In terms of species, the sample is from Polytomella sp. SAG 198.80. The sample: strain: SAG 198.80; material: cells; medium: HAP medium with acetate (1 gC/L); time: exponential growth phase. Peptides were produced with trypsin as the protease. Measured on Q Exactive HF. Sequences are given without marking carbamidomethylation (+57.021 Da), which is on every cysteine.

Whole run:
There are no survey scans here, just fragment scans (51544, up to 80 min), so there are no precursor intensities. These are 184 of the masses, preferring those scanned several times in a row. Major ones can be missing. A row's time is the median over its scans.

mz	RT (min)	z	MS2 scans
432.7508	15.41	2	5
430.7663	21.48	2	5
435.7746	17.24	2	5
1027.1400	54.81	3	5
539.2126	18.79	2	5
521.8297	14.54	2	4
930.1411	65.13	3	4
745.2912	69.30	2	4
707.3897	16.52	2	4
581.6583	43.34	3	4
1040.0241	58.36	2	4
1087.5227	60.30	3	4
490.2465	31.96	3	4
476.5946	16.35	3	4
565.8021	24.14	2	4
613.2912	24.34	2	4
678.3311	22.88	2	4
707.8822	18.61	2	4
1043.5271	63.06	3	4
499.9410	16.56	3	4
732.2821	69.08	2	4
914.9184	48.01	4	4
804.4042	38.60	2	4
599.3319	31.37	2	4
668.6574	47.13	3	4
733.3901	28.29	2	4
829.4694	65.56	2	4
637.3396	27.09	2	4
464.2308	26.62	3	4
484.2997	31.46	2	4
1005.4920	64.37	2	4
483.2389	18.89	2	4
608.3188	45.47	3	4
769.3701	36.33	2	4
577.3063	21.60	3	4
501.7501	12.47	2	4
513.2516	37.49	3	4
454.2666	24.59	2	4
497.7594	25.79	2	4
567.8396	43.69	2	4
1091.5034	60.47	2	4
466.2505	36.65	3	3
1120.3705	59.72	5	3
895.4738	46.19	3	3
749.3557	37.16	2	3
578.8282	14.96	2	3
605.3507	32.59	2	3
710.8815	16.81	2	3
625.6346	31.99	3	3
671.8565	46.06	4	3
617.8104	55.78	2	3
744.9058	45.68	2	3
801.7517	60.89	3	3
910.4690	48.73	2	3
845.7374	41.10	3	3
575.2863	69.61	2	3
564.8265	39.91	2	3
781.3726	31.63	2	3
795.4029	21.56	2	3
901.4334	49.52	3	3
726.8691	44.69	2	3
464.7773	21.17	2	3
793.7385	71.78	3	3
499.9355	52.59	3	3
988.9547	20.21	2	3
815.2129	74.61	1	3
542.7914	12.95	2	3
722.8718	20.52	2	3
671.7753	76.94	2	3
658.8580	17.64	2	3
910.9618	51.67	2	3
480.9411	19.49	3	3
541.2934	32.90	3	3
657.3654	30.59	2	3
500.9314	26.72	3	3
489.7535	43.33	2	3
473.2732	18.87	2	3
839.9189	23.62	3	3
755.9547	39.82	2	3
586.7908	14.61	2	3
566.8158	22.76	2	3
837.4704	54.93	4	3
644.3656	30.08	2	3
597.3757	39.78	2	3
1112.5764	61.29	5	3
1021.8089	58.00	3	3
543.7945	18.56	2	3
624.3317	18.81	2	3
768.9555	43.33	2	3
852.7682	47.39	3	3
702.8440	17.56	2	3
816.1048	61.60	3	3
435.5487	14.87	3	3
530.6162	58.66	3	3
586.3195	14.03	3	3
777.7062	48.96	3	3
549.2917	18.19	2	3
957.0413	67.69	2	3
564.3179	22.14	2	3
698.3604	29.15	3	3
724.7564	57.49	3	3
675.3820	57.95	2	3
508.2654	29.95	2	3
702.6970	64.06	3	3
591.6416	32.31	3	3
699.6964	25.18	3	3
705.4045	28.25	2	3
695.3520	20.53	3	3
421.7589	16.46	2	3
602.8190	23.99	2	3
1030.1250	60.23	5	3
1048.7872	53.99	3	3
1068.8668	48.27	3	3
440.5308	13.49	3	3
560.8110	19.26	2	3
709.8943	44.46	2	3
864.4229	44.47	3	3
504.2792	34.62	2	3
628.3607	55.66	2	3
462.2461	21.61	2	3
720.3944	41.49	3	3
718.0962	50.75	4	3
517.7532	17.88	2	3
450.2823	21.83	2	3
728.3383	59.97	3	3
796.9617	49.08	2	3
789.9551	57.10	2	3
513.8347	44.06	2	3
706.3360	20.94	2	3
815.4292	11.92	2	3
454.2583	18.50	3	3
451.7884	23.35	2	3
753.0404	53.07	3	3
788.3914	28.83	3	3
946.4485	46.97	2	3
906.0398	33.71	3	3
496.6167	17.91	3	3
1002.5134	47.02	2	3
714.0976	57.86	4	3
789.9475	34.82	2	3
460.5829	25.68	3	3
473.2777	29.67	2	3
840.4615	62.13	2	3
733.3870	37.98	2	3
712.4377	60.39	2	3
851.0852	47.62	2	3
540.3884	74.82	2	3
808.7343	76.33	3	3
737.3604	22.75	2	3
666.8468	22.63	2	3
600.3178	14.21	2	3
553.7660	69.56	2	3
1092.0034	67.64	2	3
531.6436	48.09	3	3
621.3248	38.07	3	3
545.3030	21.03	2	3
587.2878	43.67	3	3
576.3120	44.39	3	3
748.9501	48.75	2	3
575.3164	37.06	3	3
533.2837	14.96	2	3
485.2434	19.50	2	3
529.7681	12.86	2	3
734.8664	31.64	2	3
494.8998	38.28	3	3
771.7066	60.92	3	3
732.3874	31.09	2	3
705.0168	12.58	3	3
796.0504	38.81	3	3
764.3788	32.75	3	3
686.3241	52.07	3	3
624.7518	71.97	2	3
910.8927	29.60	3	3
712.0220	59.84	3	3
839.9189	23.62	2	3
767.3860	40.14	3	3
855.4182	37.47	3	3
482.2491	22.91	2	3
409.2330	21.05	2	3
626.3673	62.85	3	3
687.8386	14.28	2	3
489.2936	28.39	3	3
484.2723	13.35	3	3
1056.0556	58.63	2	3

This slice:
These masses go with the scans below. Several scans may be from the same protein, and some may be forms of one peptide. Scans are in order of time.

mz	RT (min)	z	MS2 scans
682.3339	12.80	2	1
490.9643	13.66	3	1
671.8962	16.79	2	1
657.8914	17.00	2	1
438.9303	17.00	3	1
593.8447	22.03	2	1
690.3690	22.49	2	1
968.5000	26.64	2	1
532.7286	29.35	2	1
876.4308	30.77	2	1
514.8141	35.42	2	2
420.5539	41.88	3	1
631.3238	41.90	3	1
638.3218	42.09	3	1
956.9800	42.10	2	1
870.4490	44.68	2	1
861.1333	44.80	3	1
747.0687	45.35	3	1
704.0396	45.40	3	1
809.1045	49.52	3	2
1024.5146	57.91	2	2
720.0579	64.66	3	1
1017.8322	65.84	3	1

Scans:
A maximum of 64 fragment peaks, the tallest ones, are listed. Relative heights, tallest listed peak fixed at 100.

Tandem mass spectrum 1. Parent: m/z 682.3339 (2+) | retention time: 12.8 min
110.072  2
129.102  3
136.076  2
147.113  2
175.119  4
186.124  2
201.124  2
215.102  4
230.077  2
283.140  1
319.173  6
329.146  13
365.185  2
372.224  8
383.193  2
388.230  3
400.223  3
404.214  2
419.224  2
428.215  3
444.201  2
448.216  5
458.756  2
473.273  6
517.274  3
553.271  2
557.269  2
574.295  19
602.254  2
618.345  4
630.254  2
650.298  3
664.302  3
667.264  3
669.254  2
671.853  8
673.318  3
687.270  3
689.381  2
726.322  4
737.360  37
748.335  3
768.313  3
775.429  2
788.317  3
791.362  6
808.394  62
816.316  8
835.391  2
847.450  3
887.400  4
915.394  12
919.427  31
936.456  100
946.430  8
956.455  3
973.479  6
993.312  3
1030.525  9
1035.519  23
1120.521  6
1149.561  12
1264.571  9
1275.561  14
Labelled peaks: 175.119: y1 +R, 388.230: y3 +VN, 517.274: y4 +E, 574.295: y5 +G, 737.360: y6 +Y, 808.394: y7 +A, 936.456: y8 +Q, 1035.519: y9 +V, 1149.561: y10 +N, 215.102: b2 +VD, 329.146: b3 +N, 428.215: b4 +V, 557.269: y5-NH3, 791.362: y7-NH3, 919.427: y8-NH3, 230.077: int. DN, 136.076: immonium Y
Ranked matches:
- VDNVQAYGEVNR, firm, 99%
From: EIF2B subunit epsilon/gamma LbH domain-containing protein (PPAR00522_LOCUS20257, A0A7S0VKK6, Polytomella parva)

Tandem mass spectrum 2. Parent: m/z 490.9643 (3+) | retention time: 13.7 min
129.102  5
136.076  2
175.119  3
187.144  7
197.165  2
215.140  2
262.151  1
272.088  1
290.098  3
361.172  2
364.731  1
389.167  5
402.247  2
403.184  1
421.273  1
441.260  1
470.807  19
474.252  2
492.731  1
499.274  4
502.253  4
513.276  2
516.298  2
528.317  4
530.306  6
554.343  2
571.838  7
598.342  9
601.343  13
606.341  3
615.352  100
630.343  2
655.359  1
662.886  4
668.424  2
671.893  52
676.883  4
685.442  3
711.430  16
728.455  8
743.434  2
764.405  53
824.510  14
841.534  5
Labelled peaks: 175.119: y1 +R, 516.298: y4 +ANR, 728.455: y6 +IV, 364.731: y6²⁺, 841.534: y7 +I, 421.273: y7²⁺, 470.807: y8²⁺ +V, 528.317: y9²⁺ +D, 571.838: y10²⁺ +S, 615.352: y11²⁺ +S, 671.893: y12²⁺ +I, 630.343: b6, 743.434: b7 +I, 499.274: y4-NH3, 598.342: y5-NH3, 711.430: y6-NH3, 824.510: y7-NH3, 606.341: y11-H2O²⁺, 662.886: y12-H2O²⁺, 513.276: b5-H2O, 272.088: int. SSD-H2O, 290.098: int. SSD, 389.167: int. SSDV, 403.184: int. ISSD, 441.260: int. VANR
Ranked matches:
- KISSDVIIVANRR, firm, 99%
From: 40S ribosomal protein S7 (PPAR00522_LOCUS22298, A0A7S0YU64, Polytomella parva)
Another precursor seems to contribute: TLYAQGGIR, charge 2, m/z 489.77; its peaks: 215.140: b2, 402.247: y4, 530.306: y5, 601.343: y6, 764.405: y7

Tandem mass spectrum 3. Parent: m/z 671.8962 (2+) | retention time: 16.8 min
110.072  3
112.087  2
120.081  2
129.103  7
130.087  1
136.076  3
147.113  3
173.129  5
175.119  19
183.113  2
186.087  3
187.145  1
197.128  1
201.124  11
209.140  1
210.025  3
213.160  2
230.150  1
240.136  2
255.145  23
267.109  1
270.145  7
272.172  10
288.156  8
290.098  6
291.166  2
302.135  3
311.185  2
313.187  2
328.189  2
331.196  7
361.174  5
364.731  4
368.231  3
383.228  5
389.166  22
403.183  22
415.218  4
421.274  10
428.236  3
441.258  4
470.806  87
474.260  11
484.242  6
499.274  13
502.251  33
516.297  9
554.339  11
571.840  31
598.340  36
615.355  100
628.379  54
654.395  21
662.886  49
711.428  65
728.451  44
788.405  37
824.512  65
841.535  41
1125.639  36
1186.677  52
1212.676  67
Compared with scan 2, this peptide measures about 128.09 Da lighter. The peaks in common include that scan's y4, y6, y6²⁺, y7, y7²⁺, y8²⁺, y10²⁺ and y11²⁺. Moved by the same mass: that scan's b6 to 502.251 (b5 here).
Labelled peaks: 175.119: y1 +R, 516.297: y4 +ANR, 728.451: y6 +IV, 364.731: y6²⁺, 841.535: y7 +I, 421.274: y7²⁺, 470.806: y8²⁺ +V, 571.840: y10²⁺ +SD, 615.355: y11²⁺ +S, 201.124: b2 +IS, 288.156: b3 +S, 403.183: b4 +D, 502.251: b5 +V, 428.236: y3-NH3, 499.274: y4-NH3, 598.340: y5-NH3, 711.428: y6-NH3, 824.512: y7-NH3, 1125.639: y10-NH3, 1212.676: y11-NH3, 183.113: b2-H2O, 270.145: b3-H2O, 484.242: b5-H2O, 173.129: a2, 474.260: a5, 662.886: p-H2O²⁺, 186.087: int. AN, 213.160: int. VI, 290.098: int. SSD, 302.135: int. SDV, 328.189: int. DVI, 389.166: int. SSDV, 415.218: int. SDVI, 441.258: int. VANR, 112.087: immonium R-NH3
Ranked matches:
- ISSDVIIVANRR, firm, 99%
From: 40S ribosomal protein S7 (PPAR00522_LOCUS22298, A0A7S0YU64, Polytomella parva)

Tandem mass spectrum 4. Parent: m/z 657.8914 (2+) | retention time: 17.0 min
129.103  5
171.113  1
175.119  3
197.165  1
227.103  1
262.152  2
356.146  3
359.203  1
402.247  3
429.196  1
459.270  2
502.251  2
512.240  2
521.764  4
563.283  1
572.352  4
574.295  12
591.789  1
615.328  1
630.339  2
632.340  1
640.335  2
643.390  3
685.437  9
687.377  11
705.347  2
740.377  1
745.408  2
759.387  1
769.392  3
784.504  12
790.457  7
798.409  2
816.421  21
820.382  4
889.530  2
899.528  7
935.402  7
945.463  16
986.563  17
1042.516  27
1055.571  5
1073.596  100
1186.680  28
Compared with scan 2, the neutral mass is about 156.10 Da lighter. The peaks in common include that scan's y1. Moved by the same mass: that scan's y6 to 572.352 (y5 here), y7 to 685.437 (y6 here).
Labelled peaks: 175.119: y1 +R, 459.270: y4 +VAN, 572.352: y5 +I, 685.437: y6 +I, 784.504: y7 +V, 899.528: y8 +D, 986.563: y9 +S, 1073.596: y10 +S, 1186.680: y11 +I, 171.113: int. VA
Ranked matches:
- KISSDVIIVANR, firm, 99%
From: 40S ribosomal protein S7 (PPAR00522_LOCUS22298, A0A7S0YU64, Polytomella parva)

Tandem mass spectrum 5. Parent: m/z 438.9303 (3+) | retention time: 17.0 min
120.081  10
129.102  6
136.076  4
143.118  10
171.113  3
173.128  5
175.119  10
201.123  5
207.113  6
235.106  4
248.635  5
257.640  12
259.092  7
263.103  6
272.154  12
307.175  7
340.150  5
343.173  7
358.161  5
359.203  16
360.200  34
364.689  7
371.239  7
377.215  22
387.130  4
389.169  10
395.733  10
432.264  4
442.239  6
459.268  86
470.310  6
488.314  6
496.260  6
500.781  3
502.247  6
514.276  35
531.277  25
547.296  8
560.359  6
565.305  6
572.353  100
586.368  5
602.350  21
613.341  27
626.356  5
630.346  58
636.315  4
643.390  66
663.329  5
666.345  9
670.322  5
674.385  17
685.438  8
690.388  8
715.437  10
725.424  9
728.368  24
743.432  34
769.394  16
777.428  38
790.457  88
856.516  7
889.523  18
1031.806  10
Same neutral mass as scan 4, at another charge and at about the same time. The peaks in common include that scan's y1, y4, y5 and y6.
Labelled peaks: 175.119: y1 +R, 360.200: y3 +AN, 459.268: y4 +V, 572.353: y5 +I, 685.438: y6 +I, 531.277: b5, 630.346: b6 +V, 743.432: b7 +I, 856.516: b8 +I, 343.173: y3-NH3, 442.239: y4-NH3, 725.424: b7-H2O, 602.350: a6, 715.437: a7, 389.169: int. SSDV
Ranked matches:
- KISSDVIIVANR, firm, 99%
From: 40S ribosomal protein S7 (PPAR00522_LOCUS22298, A0A7S0YU64, Polytomella parva)

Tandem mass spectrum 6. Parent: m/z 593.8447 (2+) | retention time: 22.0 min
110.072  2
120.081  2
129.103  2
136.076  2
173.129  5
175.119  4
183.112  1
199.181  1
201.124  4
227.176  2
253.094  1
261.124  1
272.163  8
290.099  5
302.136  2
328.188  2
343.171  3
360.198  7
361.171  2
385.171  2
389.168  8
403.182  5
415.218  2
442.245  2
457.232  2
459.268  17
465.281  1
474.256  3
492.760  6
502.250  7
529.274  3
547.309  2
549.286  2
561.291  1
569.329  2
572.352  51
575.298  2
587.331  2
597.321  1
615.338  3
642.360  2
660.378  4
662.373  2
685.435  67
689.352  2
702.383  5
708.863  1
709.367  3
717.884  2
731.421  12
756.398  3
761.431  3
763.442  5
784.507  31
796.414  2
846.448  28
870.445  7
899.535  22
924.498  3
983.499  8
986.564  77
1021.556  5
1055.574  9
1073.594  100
Against scan 4, the neutral mass is about 128.09 Da lighter. The peaks in common include scan 4's y1, y4, y5, y6, y7, y8, y9 and y10.
Labelled peaks: 175.119: y1 +R, 360.198: y3 +AN, 459.268: y4 +V, 572.352: y5 +I, 685.435: y6 +I, 784.507: y7 +V, 899.535: y8 +D, 986.564: y9 +S, 1073.594: y10 +S, 201.124: b2 +IS, 403.182: b4 +SD, 502.250: b5 +V, 615.338: b6 +I, 343.171: y3-NH3, 442.245: y4-NH3, 183.112: b2-H2O, 385.171: b4-H2O, 597.321: b6-H2O, 173.129: a2, 474.256: a5, 199.181: int. II-CO, 227.176: int. II, 290.099: int. SSD, 302.136: int. SDV, 328.188: int. DVI, 389.168: int. SSDV, 415.218: int. SDVI
Ranked matches:
- ISSDVIIVANR, firm, 99%
From: 40S ribosomal protein S7 (PPAR00522_LOCUS22298, A0A7S0YU64, Polytomella parva)

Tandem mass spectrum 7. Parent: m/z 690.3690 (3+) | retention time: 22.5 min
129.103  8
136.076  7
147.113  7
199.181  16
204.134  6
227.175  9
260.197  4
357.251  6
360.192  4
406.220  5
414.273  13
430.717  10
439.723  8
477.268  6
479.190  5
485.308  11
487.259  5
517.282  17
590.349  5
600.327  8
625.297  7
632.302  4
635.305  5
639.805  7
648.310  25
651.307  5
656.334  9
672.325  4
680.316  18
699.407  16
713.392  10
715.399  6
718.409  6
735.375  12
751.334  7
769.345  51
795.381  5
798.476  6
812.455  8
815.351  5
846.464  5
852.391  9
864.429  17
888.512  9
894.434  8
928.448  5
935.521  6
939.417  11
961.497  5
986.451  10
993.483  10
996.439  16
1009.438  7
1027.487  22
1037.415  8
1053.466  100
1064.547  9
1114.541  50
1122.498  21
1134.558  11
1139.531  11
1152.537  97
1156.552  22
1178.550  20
Labelled peaks: 147.113: y1 +K, 204.134: y2 +G, 414.273: y4 +PI, 485.308: y5 +A, 600.327: y6 +D, 699.407: y7 +V, 798.476: y8 +V, 935.521: y9 +H, 846.464: y16²⁺, 477.268: b4, 1134.558: b10, 735.375: b13²⁺ +HVV, 129.103: y1-H2O, 360.192: b3-H2O, 136.076: immonium Y
Ranked matches:
- ITYVDKEGVEHVVDAPIGK, good, 90%
From: 2Fe-2S ferredoxin (PPAR00522_LOCUS9, A0A7S0UIA1, Polytomella parva)

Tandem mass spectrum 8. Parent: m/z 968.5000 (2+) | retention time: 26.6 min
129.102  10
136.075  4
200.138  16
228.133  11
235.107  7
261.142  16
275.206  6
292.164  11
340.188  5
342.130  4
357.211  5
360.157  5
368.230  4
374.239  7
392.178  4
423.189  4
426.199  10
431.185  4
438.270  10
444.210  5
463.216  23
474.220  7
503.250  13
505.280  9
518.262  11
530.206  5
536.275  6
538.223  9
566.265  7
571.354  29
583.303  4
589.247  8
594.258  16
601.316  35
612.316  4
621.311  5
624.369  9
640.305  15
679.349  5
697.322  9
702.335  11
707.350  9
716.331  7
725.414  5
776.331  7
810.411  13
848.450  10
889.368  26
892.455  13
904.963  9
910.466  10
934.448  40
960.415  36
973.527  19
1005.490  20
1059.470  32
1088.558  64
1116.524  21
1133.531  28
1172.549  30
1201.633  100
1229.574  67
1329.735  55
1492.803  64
Labelled peaks: 275.206: y2 +KK, 438.270: y3 +Y, 624.369: y5 +SV, 725.414: y6 +T, 973.527: y8 +TF, 1088.558: y9 +D, 1201.633: y10 +L, 601.316: y10²⁺, 1329.735: y11 +K, 1492.803: y12 +Y, 228.133: b2 +NI, 444.210: b4 +SE, 848.450: b7 +YKL, 129.102: y1-H2O, 536.275: y9-NH3²⁺, 426.199: b4-H2O, 200.138: a2, 357.211: int. KLD, 136.075: immonium Y
Ranked matches:
- NISEYKLDTFTSVYKK, firm, 99%
From: 40S ribosomal protein S7 (PPAR00522_LOCUS22298, A0A7S0YU64, Polytomella parva)

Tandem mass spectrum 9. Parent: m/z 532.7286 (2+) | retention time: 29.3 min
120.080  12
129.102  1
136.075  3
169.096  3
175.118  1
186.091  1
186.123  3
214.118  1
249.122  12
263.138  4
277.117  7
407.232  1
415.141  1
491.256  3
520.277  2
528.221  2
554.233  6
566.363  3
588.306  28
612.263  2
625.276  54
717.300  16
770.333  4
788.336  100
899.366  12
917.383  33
Labelled peaks: 415.141: y4, 528.221: y5 +I, 625.276: y6 +P, 788.336: y7 +Y, 917.383: y8 +E, 277.117: b2 +FE, 770.333: y7-H2O, 899.366: y8-H2O, 249.122: a2, 120.080: immonium F, 136.075: immonium Y
Ranked matches:
- FEYPISESA plus a sodium ion in place of a proton (+21.982 Da), site not determined, good, 90%
From: 40S ribosomal protein S7 (PPAR00522_LOCUS22298, A0A7S0YU64, Polytomella parva)

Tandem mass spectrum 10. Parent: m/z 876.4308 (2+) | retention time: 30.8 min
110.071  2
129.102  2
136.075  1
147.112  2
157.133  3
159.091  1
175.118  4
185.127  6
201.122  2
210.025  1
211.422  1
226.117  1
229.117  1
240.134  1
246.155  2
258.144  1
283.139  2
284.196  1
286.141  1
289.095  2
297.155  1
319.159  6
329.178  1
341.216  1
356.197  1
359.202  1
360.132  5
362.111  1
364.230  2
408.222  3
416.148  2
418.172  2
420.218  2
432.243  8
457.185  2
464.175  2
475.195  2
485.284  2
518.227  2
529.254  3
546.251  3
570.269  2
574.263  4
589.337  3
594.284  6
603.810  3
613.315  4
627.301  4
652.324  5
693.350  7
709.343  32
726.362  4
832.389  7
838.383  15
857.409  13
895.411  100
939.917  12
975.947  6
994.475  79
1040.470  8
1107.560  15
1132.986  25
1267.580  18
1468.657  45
Labelled peaks: 147.112: y1 +K, 319.159: y3 +GD, 432.243: y4 +L, 652.324: y6 +GY, 709.343: y7 +G, 838.383: y8 +E, 895.411: y9 +G, 994.475: y10 +V, 1107.560: y11 +I, 1267.580: y12 +C, 1468.657: y15 +GSG, 185.127: b2 +AL, 284.196: b3 +V, 341.216: b4 +G, 129.102: y1-H2O, 832.389: y17-NH3²⁺, 157.133: a2, 362.111: int. GSGC, 418.172: int. SGCI, 136.075: immonium Y
Ranked matches:
- ALVGSGCIVGEGGYLGDK, firm, 99%
From: EIF2B subunit epsilon/gamma LbH domain-containing protein (PPAR00522_LOCUS20257, A0A7S0VKK6, Polytomella parva)

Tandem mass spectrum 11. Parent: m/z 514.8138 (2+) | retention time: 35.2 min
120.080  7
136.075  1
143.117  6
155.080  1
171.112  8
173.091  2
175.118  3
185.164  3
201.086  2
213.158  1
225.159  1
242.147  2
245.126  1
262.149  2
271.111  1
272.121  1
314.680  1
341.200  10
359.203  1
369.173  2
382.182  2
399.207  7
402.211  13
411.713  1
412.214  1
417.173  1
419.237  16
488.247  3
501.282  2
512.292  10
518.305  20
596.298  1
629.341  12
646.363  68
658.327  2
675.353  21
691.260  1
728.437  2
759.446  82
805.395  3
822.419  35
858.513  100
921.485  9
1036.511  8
Labelled peaks: 175.118: y1 +R, 419.237: y3 +PF, 518.305: y4 +V, 646.363: y5 +Q, 759.446: y6 +I, 858.513: y7 +V, 171.112: b2 +AV, 402.211: y3-NH3, 501.282: y4-NH3, 629.341: y5-NH3, 143.117: a2, 185.164: int. VI-CO, 213.158: int. VI, 242.147: int. IQ, 245.126: int. PF, 120.080: immonium F
Ranked matches:
- AVVIQVPFR, firm, 99%
From: 40S ribosomal protein S7 (PPAR00522_LOCUS22298, A0A7S0YU64, Polytomella parva)
Another precursor seems to contribute: EAFPGDVFYLHSR, charge 3, m/z 513.25; its peaks: 201.086: b2, 262.149: y2, 399.207: y3, 512.292: y4, 675.353: y5, 822.419: y6, 921.485: y7, 1036.511: y8

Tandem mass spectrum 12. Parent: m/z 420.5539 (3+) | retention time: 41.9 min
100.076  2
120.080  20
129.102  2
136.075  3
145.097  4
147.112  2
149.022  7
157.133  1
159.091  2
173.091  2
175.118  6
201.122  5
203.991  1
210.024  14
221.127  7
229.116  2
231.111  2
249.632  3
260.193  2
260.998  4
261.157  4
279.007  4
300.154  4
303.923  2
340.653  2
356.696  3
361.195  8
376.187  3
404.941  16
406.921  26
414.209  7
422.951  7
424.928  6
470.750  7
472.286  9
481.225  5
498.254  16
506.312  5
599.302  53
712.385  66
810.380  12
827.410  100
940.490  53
Labelled peaks: 175.118: y1 +R, 361.195: y2 +W, 498.254: y3 +H, 249.632: y3²⁺, 599.302: y4 +T, 300.154: y4²⁺, 712.385: y5 +L, 356.696: y5²⁺, 827.410: y6 +D, 414.209: y6²⁺, 940.490: y7 +L, 470.750: y7²⁺, 173.091: b2 +AT, 481.225: y3-NH3, 810.380: y6-NH3, 145.097: a2, 201.122: int. LD-CO, 229.116: int. LD, 261.157: int. FL, 376.187: int. FLD, 120.080: immonium F, 159.091: immonium W
Ranked matches:
- ATFLDLTHWR, firm, 99%
From: Uncharacterized protein (PPAR00522_LOCUS20886, A0A7S0VNJ5, Polytomella parva)

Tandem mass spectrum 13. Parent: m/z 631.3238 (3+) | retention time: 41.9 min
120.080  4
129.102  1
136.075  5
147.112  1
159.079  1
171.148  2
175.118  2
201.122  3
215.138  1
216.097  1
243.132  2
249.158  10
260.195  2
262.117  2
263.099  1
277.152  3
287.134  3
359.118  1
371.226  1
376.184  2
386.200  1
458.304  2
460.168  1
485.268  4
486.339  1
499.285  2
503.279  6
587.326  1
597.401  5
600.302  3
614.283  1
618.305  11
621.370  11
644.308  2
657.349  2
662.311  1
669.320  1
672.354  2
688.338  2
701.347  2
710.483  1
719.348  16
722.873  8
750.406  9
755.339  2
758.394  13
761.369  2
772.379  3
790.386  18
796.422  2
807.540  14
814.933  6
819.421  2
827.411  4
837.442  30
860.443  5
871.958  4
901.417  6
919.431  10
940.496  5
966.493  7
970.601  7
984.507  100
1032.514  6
Labelled peaks: 147.112: y1 +K, 260.195: y2 +L, 503.279: y4 +NE, 618.305: y5 +N(deam), 719.348: y6 +T, 790.386: y7 +A, 919.431: y8 +E, 1032.514: y9 +L, 485.268: b5, 860.443: b8 +LFD, 129.102: y1-H2O, 371.226: y3-H2O, 701.347: y6-H2O, 772.379: y7-H2O, 901.417: y8-H2O, 171.148: a2, 287.134: int. SQA, 359.118: int. N(deam)NE, 376.184: int. LFD, 386.200: int. VSQA, 120.080: immonium F
Ranked matches:
- VVSQALFDLEATN(deam)NELK, good, 95%
From: 40S ribosomal protein S7 (PPAR00522_LOCUS22298, A0A7S0YU64, Polytomella parva)

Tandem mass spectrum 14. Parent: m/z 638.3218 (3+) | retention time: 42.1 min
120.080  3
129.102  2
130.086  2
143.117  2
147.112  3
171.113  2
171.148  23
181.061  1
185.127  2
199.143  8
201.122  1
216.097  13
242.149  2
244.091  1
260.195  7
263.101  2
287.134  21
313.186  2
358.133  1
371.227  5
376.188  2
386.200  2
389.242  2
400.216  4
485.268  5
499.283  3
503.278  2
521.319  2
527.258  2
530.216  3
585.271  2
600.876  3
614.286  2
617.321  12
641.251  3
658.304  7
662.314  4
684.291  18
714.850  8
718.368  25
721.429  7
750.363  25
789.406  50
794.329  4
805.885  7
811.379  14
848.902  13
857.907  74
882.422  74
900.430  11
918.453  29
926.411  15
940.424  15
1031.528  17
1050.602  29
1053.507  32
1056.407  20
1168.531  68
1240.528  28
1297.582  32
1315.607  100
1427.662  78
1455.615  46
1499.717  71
Against scan 13, the neutral mass is about 20.99 Da heavier. Shared peaks include scan 13's b5, y1, y2 and y4.
Labelled peaks: 147.112: y1 +K, 260.195: y2 +L, 389.242: y3 +E, 503.278: y4 +N, 617.321: y5 +N, 718.368: y6 +T, 789.406: y7 +A, 918.453: y8 +E, 1031.528: y9 +L, 1168.531: y10 +D(na), 1315.607: y11 +F, 658.304: y11²⁺, 714.850: y12²⁺ +L, 1499.717: y13 +A, 750.363: y13²⁺, 857.907: y15²⁺ +SQ, 199.143: b2 +VV, 485.268: b5 +SQA, 882.422: b8 +LFD(na), 129.102: y1-H2O, 130.086: y1-NH3, 371.227: y3-H2O, 386.200: y7-H2O²⁺, 900.430: y8-H2O, 1297.582: y11-H2O, 805.885: y14-NH3²⁺, 848.902: y15-H2O²⁺, 171.148: a2, 185.127: int. AL, 216.097: int. SQ, 244.091: int. NE, 287.134: int. SQA, 313.186: int. QAL, 358.133: int. NNE, 400.216: int. SQAL, 120.080: immonium F
Ranked matches:
- VVSQALFDLEATNNELK plus a sodium ion in place of a proton (+21.982 Da), site not determined, good, 90%
From: 40S ribosomal protein S7 (PPAR00522_LOCUS22298, A0A7S0YU64, Polytomella parva)

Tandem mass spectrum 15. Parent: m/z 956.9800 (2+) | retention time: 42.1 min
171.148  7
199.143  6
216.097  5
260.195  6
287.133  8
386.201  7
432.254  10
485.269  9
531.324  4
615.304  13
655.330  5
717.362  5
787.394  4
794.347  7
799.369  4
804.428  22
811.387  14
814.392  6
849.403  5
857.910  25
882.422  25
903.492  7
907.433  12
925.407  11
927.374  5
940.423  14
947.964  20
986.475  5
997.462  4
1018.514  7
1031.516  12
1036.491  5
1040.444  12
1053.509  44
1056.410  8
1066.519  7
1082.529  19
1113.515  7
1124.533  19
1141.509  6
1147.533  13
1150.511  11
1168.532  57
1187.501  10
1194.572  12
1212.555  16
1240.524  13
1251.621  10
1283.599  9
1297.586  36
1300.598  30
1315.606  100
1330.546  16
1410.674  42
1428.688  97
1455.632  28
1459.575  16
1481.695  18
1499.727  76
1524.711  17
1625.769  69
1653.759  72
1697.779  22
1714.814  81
The same neutral mass as scan 14, at another charge and at about the same time. A modification may sit on another residue here, which would move the fragments between the two sites. Recurring here: scan 14's b2, b5, y2, y10, y11, y13 and y15²⁺.
Labelled peaks: 260.195: y2 +LK, 940.423: y8, 1053.509: y9 +L, 1168.532: y10 +D, 1315.606: y11 +F, 1428.688: y12 +L, 1499.727: y13 +A, 814.392: y14²⁺ +Q, 1714.814: y15 +S, 857.910: y15²⁺, 907.433: y16²⁺ +V, 199.143: b2 +VV, 485.269: b5 +SQA, 1124.533: b10, 1410.674: b13 +ATN, 1524.711: b14 +N, 1653.759: b15 +E, 1036.491: y9-NH3, 1150.511: y10-H2O, 1297.586: y11-H2O, 1481.695: y13-H2O, 1697.779: y15-NH3, 849.403: y15-NH3²⁺, 171.148: a2, 1625.769: a15, 947.964: p-H2O²⁺, 216.097: int. SQ, 287.133: int. SQA, 386.201: int. VSQA
Ranked matches:
- VVSQALFDLEATNNELK + a sodium ion in place of a proton (+21.982 Da) (site open), good, 90%
From: 40S ribosomal protein S7 (PPAR00522_LOCUS22298, A0A7S0YU64, Polytomella parva)

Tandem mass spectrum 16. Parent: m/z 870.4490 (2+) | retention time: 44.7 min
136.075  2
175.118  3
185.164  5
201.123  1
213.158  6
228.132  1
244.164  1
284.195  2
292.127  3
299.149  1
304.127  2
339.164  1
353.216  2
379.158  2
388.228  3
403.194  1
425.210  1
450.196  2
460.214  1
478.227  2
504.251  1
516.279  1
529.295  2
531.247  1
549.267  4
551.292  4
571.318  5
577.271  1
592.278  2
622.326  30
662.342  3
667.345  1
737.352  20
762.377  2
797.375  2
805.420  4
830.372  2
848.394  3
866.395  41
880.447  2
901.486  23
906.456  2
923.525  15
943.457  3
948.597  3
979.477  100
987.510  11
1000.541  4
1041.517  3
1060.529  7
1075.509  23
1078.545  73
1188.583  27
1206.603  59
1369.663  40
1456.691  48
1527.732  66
Labelled peaks: 175.118: y1 +R, 388.228: y4 +AAA, 551.292: y5 +Y, 622.326: y6 +A, 737.352: y7 +D, 866.395: y8 +E, 979.477: y9 +L, 1078.545: y10 +V, 1206.603: y11 +Q, 1369.663: y12 +Y, 1456.691: y13 +S, 1527.732: y14 +A, 213.158: b2 +VI, 284.195: b3 +A, 662.342: b6 +SYQ, 1060.529: y10-H2O, 1188.583: y11-H2O, 353.216: b4-H2O, 516.279: b5-H2O, 185.164: a2, 228.132: int. QV, 292.127: int. YQ, 379.158: int. SYQ, 450.196: int. ASYQ, 478.227: int. SYQV, 136.075: immonium Y
Ranked matches:
- VIASYQVLEDAYAAAR, firm, 99%
From: Pentacotripeptide-repeat region of PRORP domain-containing protein (PPAR00522_LOCUS437, A0A7S0UNA9, Polytomella parva)

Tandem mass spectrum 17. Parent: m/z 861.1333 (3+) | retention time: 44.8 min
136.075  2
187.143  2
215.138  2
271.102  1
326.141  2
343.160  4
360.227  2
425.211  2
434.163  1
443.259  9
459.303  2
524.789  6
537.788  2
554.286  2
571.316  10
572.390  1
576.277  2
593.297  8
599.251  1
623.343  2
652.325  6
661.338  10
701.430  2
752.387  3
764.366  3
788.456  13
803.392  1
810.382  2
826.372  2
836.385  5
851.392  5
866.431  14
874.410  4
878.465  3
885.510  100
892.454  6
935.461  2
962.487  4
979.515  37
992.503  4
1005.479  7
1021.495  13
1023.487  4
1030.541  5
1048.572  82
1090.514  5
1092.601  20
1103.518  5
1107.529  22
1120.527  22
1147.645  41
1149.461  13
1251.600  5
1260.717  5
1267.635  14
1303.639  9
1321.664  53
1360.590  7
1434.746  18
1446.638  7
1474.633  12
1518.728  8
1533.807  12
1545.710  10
Labelled peaks: 360.227: y3 +GKR, 459.303: y4 +V, 572.390: y5 +I, 701.430: y6 +E, 788.456: y7 +S, 885.510: y8 +P, 443.259: y8²⁺, 1048.572: y9 +Y, 524.789: y9²⁺, 1147.645: y10 +V, 1260.717: y11 +L, 215.138: b2 +TL, 623.343: b6, 752.387: b7 +E, 866.431: b8 +N, 979.515: b9 +I, 1092.601: b10 +L, 1321.664: b12 +ND, 661.338: b12²⁺, 1434.746: b13 +L, 1533.807: b14 +V, 425.211: b8-NH3²⁺, 962.487: b9-NH3, 1303.639: b12-H2O, 652.325: b12-H2O²⁺, 187.143: a2, 343.160: int. LND, 136.075: immonium Y
Ranked matches:
- TLTAVHENILNDLVYPSEIVGKR, firm, 99%
From: 40S ribosomal protein S7 (PPAR00522_LOCUS22298, A0A7S0YU64, Polytomella parva)

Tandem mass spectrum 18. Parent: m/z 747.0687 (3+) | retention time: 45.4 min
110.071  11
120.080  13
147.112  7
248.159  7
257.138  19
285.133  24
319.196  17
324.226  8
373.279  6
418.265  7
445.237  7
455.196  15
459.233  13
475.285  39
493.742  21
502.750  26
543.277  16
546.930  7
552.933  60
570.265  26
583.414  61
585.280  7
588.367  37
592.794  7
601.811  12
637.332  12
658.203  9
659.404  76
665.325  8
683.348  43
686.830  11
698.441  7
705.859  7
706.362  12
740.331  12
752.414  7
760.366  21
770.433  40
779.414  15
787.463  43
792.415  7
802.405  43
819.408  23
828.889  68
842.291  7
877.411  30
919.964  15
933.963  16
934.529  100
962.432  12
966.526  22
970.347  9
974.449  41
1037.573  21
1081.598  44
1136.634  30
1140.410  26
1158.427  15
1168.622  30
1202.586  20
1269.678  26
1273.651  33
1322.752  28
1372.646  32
Labelled peaks: -
Ranked matches: unknown

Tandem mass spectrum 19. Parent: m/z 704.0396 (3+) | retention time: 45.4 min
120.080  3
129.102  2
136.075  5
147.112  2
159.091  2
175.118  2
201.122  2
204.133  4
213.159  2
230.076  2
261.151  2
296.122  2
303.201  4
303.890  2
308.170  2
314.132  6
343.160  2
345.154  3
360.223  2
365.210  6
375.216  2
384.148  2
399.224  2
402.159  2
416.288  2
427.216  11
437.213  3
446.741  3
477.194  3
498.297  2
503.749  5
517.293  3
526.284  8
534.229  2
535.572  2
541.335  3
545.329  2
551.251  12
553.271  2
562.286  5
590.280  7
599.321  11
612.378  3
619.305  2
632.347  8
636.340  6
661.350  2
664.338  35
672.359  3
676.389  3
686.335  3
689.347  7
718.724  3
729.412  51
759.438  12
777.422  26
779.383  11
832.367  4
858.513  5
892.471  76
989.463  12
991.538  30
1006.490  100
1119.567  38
Labelled peaks: 147.112: y1 +K, 204.133: y2 +G, 303.201: y3 +V, 416.288: y4 +I, 545.329: y5 +E, 729.412: y7 +PS, 365.210: y7²⁺, 892.471: y8 +Y, 446.741: y8²⁺, 991.538: y9 +V, 308.170: b3 +AVH, 437.213: b4 +E, 551.251: b5 +N, 664.338: b6 +I, 777.422: b7 +L, 1006.490: b9 +ND, 503.749: b9²⁺, 1119.567: b10 +L, 129.102: y1-H2O, 534.229: b5-NH3, 989.463: b9-NH3, 636.340: a6, 213.159: int. LV, 230.076: int. ND, 296.122: int. PSE-H2O, 314.132: int. PSE, 343.160: int. LND, 399.224: int. EIVG, 427.216: int. PSEI, 477.194: int. YPSE, 526.284: int. PSEIV, 136.075: immonium Y
Ranked matches:
- AVHENILNDLVYPSEIVGK, firm, 99%
From: 40S ribosomal protein S7 (PPAR00522_LOCUS22298, A0A7S0YU64, Polytomella parva)

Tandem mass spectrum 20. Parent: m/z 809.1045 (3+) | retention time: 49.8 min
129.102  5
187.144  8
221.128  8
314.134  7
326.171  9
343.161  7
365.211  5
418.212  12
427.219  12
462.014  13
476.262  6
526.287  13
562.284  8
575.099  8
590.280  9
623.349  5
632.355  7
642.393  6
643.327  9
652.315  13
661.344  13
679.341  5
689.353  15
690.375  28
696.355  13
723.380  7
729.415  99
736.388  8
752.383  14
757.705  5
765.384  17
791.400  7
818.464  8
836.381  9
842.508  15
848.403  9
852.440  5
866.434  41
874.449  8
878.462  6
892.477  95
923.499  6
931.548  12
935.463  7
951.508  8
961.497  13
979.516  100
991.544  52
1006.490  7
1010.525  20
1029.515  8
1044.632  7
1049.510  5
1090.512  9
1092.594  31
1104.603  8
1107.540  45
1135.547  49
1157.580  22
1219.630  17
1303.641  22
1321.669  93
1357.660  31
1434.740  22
Compared with scan 17, this peptide measures about 156.09 Da lighter. Recurring here: scan 17's b6, b7, b8, b9, b10, b12, b12²⁺ and b13. Shifted by that mass, divided by the ion's charge: that scan's y7 to 632.355 (y6 here), y8 to 729.415 (y7 here), y8²⁺ to 365.211 (y7²⁺ here), y9 to 892.477 (y8 here), y10 to 991.544 (y9 here).
Labelled peaks: 632.355: y6, 729.415: y7 +P, 365.211: y7²⁺, 892.477: y8 +Y, 991.544: y9 +V, 623.349: b6, 752.383: b7 +E, 866.434: b8 +N, 979.516: b9 +I, 1092.594: b10 +L, 1321.669: b12 +ND, 661.344: b12²⁺, 1434.740: b13 +L, 129.102: y1-H2O, 961.497: b9-H2O, 1303.641: b12-H2O, 187.144: a2, 314.134: int. PSE, 343.161: int. LND, 427.219: int. PSEI, 526.287: int. PSEIV
Ranked matches:
- TLTAVHENILNDLVYPSEIVGK, good, 90%
From: 40S ribosomal protein S7 (PPAR00522_LOCUS22298, A0A7S0YU64, Polytomella parva)

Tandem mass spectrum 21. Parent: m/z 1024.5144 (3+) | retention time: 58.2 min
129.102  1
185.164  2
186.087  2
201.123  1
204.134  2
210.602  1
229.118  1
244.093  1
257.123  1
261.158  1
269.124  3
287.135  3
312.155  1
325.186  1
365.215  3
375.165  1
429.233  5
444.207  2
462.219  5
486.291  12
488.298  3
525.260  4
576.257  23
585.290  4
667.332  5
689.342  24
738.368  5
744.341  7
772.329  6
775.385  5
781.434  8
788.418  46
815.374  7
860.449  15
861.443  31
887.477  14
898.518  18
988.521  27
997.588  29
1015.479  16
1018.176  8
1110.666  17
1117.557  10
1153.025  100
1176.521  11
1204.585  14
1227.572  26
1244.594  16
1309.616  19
Labelled peaks: -
Ranked matches: unidentified

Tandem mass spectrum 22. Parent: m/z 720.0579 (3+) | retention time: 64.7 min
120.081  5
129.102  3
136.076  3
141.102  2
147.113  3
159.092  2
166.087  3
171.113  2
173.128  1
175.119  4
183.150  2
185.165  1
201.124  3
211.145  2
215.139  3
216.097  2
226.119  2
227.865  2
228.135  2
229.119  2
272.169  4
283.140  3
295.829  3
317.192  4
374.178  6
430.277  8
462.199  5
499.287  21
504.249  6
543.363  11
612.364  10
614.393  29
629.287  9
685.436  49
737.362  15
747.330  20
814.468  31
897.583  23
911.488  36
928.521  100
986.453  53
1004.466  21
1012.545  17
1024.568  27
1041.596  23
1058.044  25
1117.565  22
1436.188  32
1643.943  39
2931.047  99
Labelled peaks: 175.119: y1 +R, 317.192: y3 +AA, 430.277: y4 +L, 543.363: y5 +I, 614.393: y6 +A, 685.436: y7 +A, 814.468: y8 +E, 928.521: y9 +N, 1041.596: y10 +L, 504.249: b5, 747.330: b8 +GAD, 1004.466: b11 +LGS, 1117.565: b12 +L, 911.488: y9-NH3, 1024.568: y10-NH3, 612.364: y12-H2O²⁺, 986.453: b11-H2O, 171.113: a2, 228.135: a3, 173.128: int. SL-CO, 201.124: int. SL, 229.119: int. DL, 120.081: immonium F
Ranked matches:
- TPGFTGADLGSLLNEAAILAAR, firm, 99%
From: AAA+ ATPase domain-containing protein (PPAR00522_LOCUS4364, A0A7S0UTL0, Polytomella parva)

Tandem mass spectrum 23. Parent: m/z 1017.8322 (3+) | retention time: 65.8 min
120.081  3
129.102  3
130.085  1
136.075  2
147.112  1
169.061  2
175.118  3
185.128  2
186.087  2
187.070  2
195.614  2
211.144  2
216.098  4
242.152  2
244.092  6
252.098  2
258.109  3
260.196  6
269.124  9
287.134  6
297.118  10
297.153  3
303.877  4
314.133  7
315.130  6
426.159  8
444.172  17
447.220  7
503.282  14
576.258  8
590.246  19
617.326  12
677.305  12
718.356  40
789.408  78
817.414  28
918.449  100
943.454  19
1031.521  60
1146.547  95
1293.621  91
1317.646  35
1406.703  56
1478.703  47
Relative to scan 14, the neutral mass is about 1138.53 Da heavier. Recurring here: scan 14's y1, y2, y4, y5, y7, y8 and y9.
Labelled peaks: 147.112: y1 +K, 260.196: y2 +L, 503.282: y4 +NE, 617.326: y5 +N, 789.408: y7 +AT, 918.449: y8 +E, 1031.521: y9 +L, 1146.547: y10 +D, 1293.621: y11 +F, 1406.703: y12 +L, 187.070: b2 +EG, 244.092: b3 +G, 315.130: b4 +A, 444.172: b5 +E, 129.102: y1-H2O, 130.085: y1-NH3, 169.061: b2-H2O, 297.118: b4-H2O, 426.159: b5-H2O, 216.098: a3, 287.134: a4, 185.128: int. AL, 186.087: int. GGA, 258.109: int. GAE, 314.133: int. PTD, 447.220: int. ALFD, 590.246: int. PTDFE, 120.081: immonium F
Ranked matches:
- EGGAEPTDFEKVVSQALFDLEATNNELK, firm, 99%
From: 40S ribosomal protein S7 (PPAR00522_LOCUS22298, A0A7S0YU64, Polytomella parva)

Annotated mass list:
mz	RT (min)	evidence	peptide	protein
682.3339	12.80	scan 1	VDNVQAYGEVNR	EIF2B subunit epsilon/gamma LbH domain-containing protein (A0A7S0VKK6)
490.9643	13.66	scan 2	KISSDVIIVANRR	40S ribosomal protein S7 (A0A7S0YU64)
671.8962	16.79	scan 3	ISSDVIIVANRR	40S ribosomal protein S7 (A0A7S0YU64)
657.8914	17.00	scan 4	KISSDVIIVANR	40S ribosomal protein S7 (A0A7S0YU64)
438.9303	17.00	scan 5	KISSDVIIVANR	40S ribosomal protein S7 (A0A7S0YU64)
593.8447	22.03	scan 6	ISSDVIIVANR	40S ribosomal protein S7 (A0A7S0YU64)
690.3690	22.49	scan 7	ITYVDKEGVEHVVDAPIGK	2Fe-2S ferredoxin (A0A7S0UIA1)
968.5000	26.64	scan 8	NISEYKLDTFTSVYKK	40S ribosomal protein S7 (A0A7S0YU64)
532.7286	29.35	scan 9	FEYPISESA, carrying a sodium ion in place of a proton (+21.982 Da) at an undetermined site	40S ribosomal protein S7 (A0A7S0YU64)
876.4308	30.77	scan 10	ALVGSGCIVGEGGYLGDK	EIF2B subunit epsilon/gamma LbH domain-containing protein (A0A7S0VKK6)
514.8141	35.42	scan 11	AVVIQVPFR	40S ribosomal protein S7 (A0A7S0YU64)
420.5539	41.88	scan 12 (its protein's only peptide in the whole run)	ATFLDLTHWR	Uncharacterized protein (A0A7S0VNJ5) (rests on one peptide)
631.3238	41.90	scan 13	VVSQALFDLEATN(deam)NELK	40S ribosomal protein S7 (A0A7S0YU64)
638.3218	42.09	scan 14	VVSQALFDLEATNNELK with a sodium ion in place of a proton (+21.982 Da); the site is not settled	40S ribosomal protein S7 (A0A7S0YU64)
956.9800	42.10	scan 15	VVSQALFDLEATNNELK with a sodium ion in place of a proton (+21.982 Da) (unlocalised)	40S ribosomal protein S7 (A0A7S0YU64)
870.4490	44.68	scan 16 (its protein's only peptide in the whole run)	VIASYQVLEDAYAAAR	Pentacotripeptide-repeat region of PRORP domain-containing protein (A0A7S0UNA9) (rests on one peptide)
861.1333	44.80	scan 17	TLTAVHENILNDLVYPSEIVGKR	40S ribosomal protein S7 (A0A7S0YU64)
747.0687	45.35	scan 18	unassigned	-
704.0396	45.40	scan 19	AVHENILNDLVYPSEIVGK	40S ribosomal protein S7 (A0A7S0YU64)
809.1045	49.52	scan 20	TLTAVHENILNDLVYPSEIVGK	40S ribosomal protein S7 (A0A7S0YU64)
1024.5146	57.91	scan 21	unassigned	-
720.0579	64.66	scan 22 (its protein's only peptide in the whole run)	TPGFTGADLGSLLNEAAILAAR	AAA+ ATPase domain-containing protein (A0A7S0UTL0) (rests on one peptide)
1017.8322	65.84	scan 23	EGGAEPTDFEKVVSQALFDLEATNNELK	40S ribosomal protein S7 (A0A7S0YU64)

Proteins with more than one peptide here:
- Scans 1 and 10: 2 peptides of EIF2B subunit epsilon/gamma LbH domain-containing protein (PPAR00522_LOCUS20257, A0A7S0VKK6, Polytomella parva). These scans cover residues 151-162 and 197-214 of its 296 residues.
- Scans 2, 3, 4, 5, 6, 8, 9, 11, 13, 14, 15, 17, 19, 20 and 23: 12 peptides of 40S ribosomal protein S7 (PPAR00522_LOCUS22298, A0A7S0YU64, Polytomella parva). These scans cover residues 10-37, 59-67, 86-98, 116-138, 159-174 and 182-190 of its 190 residues.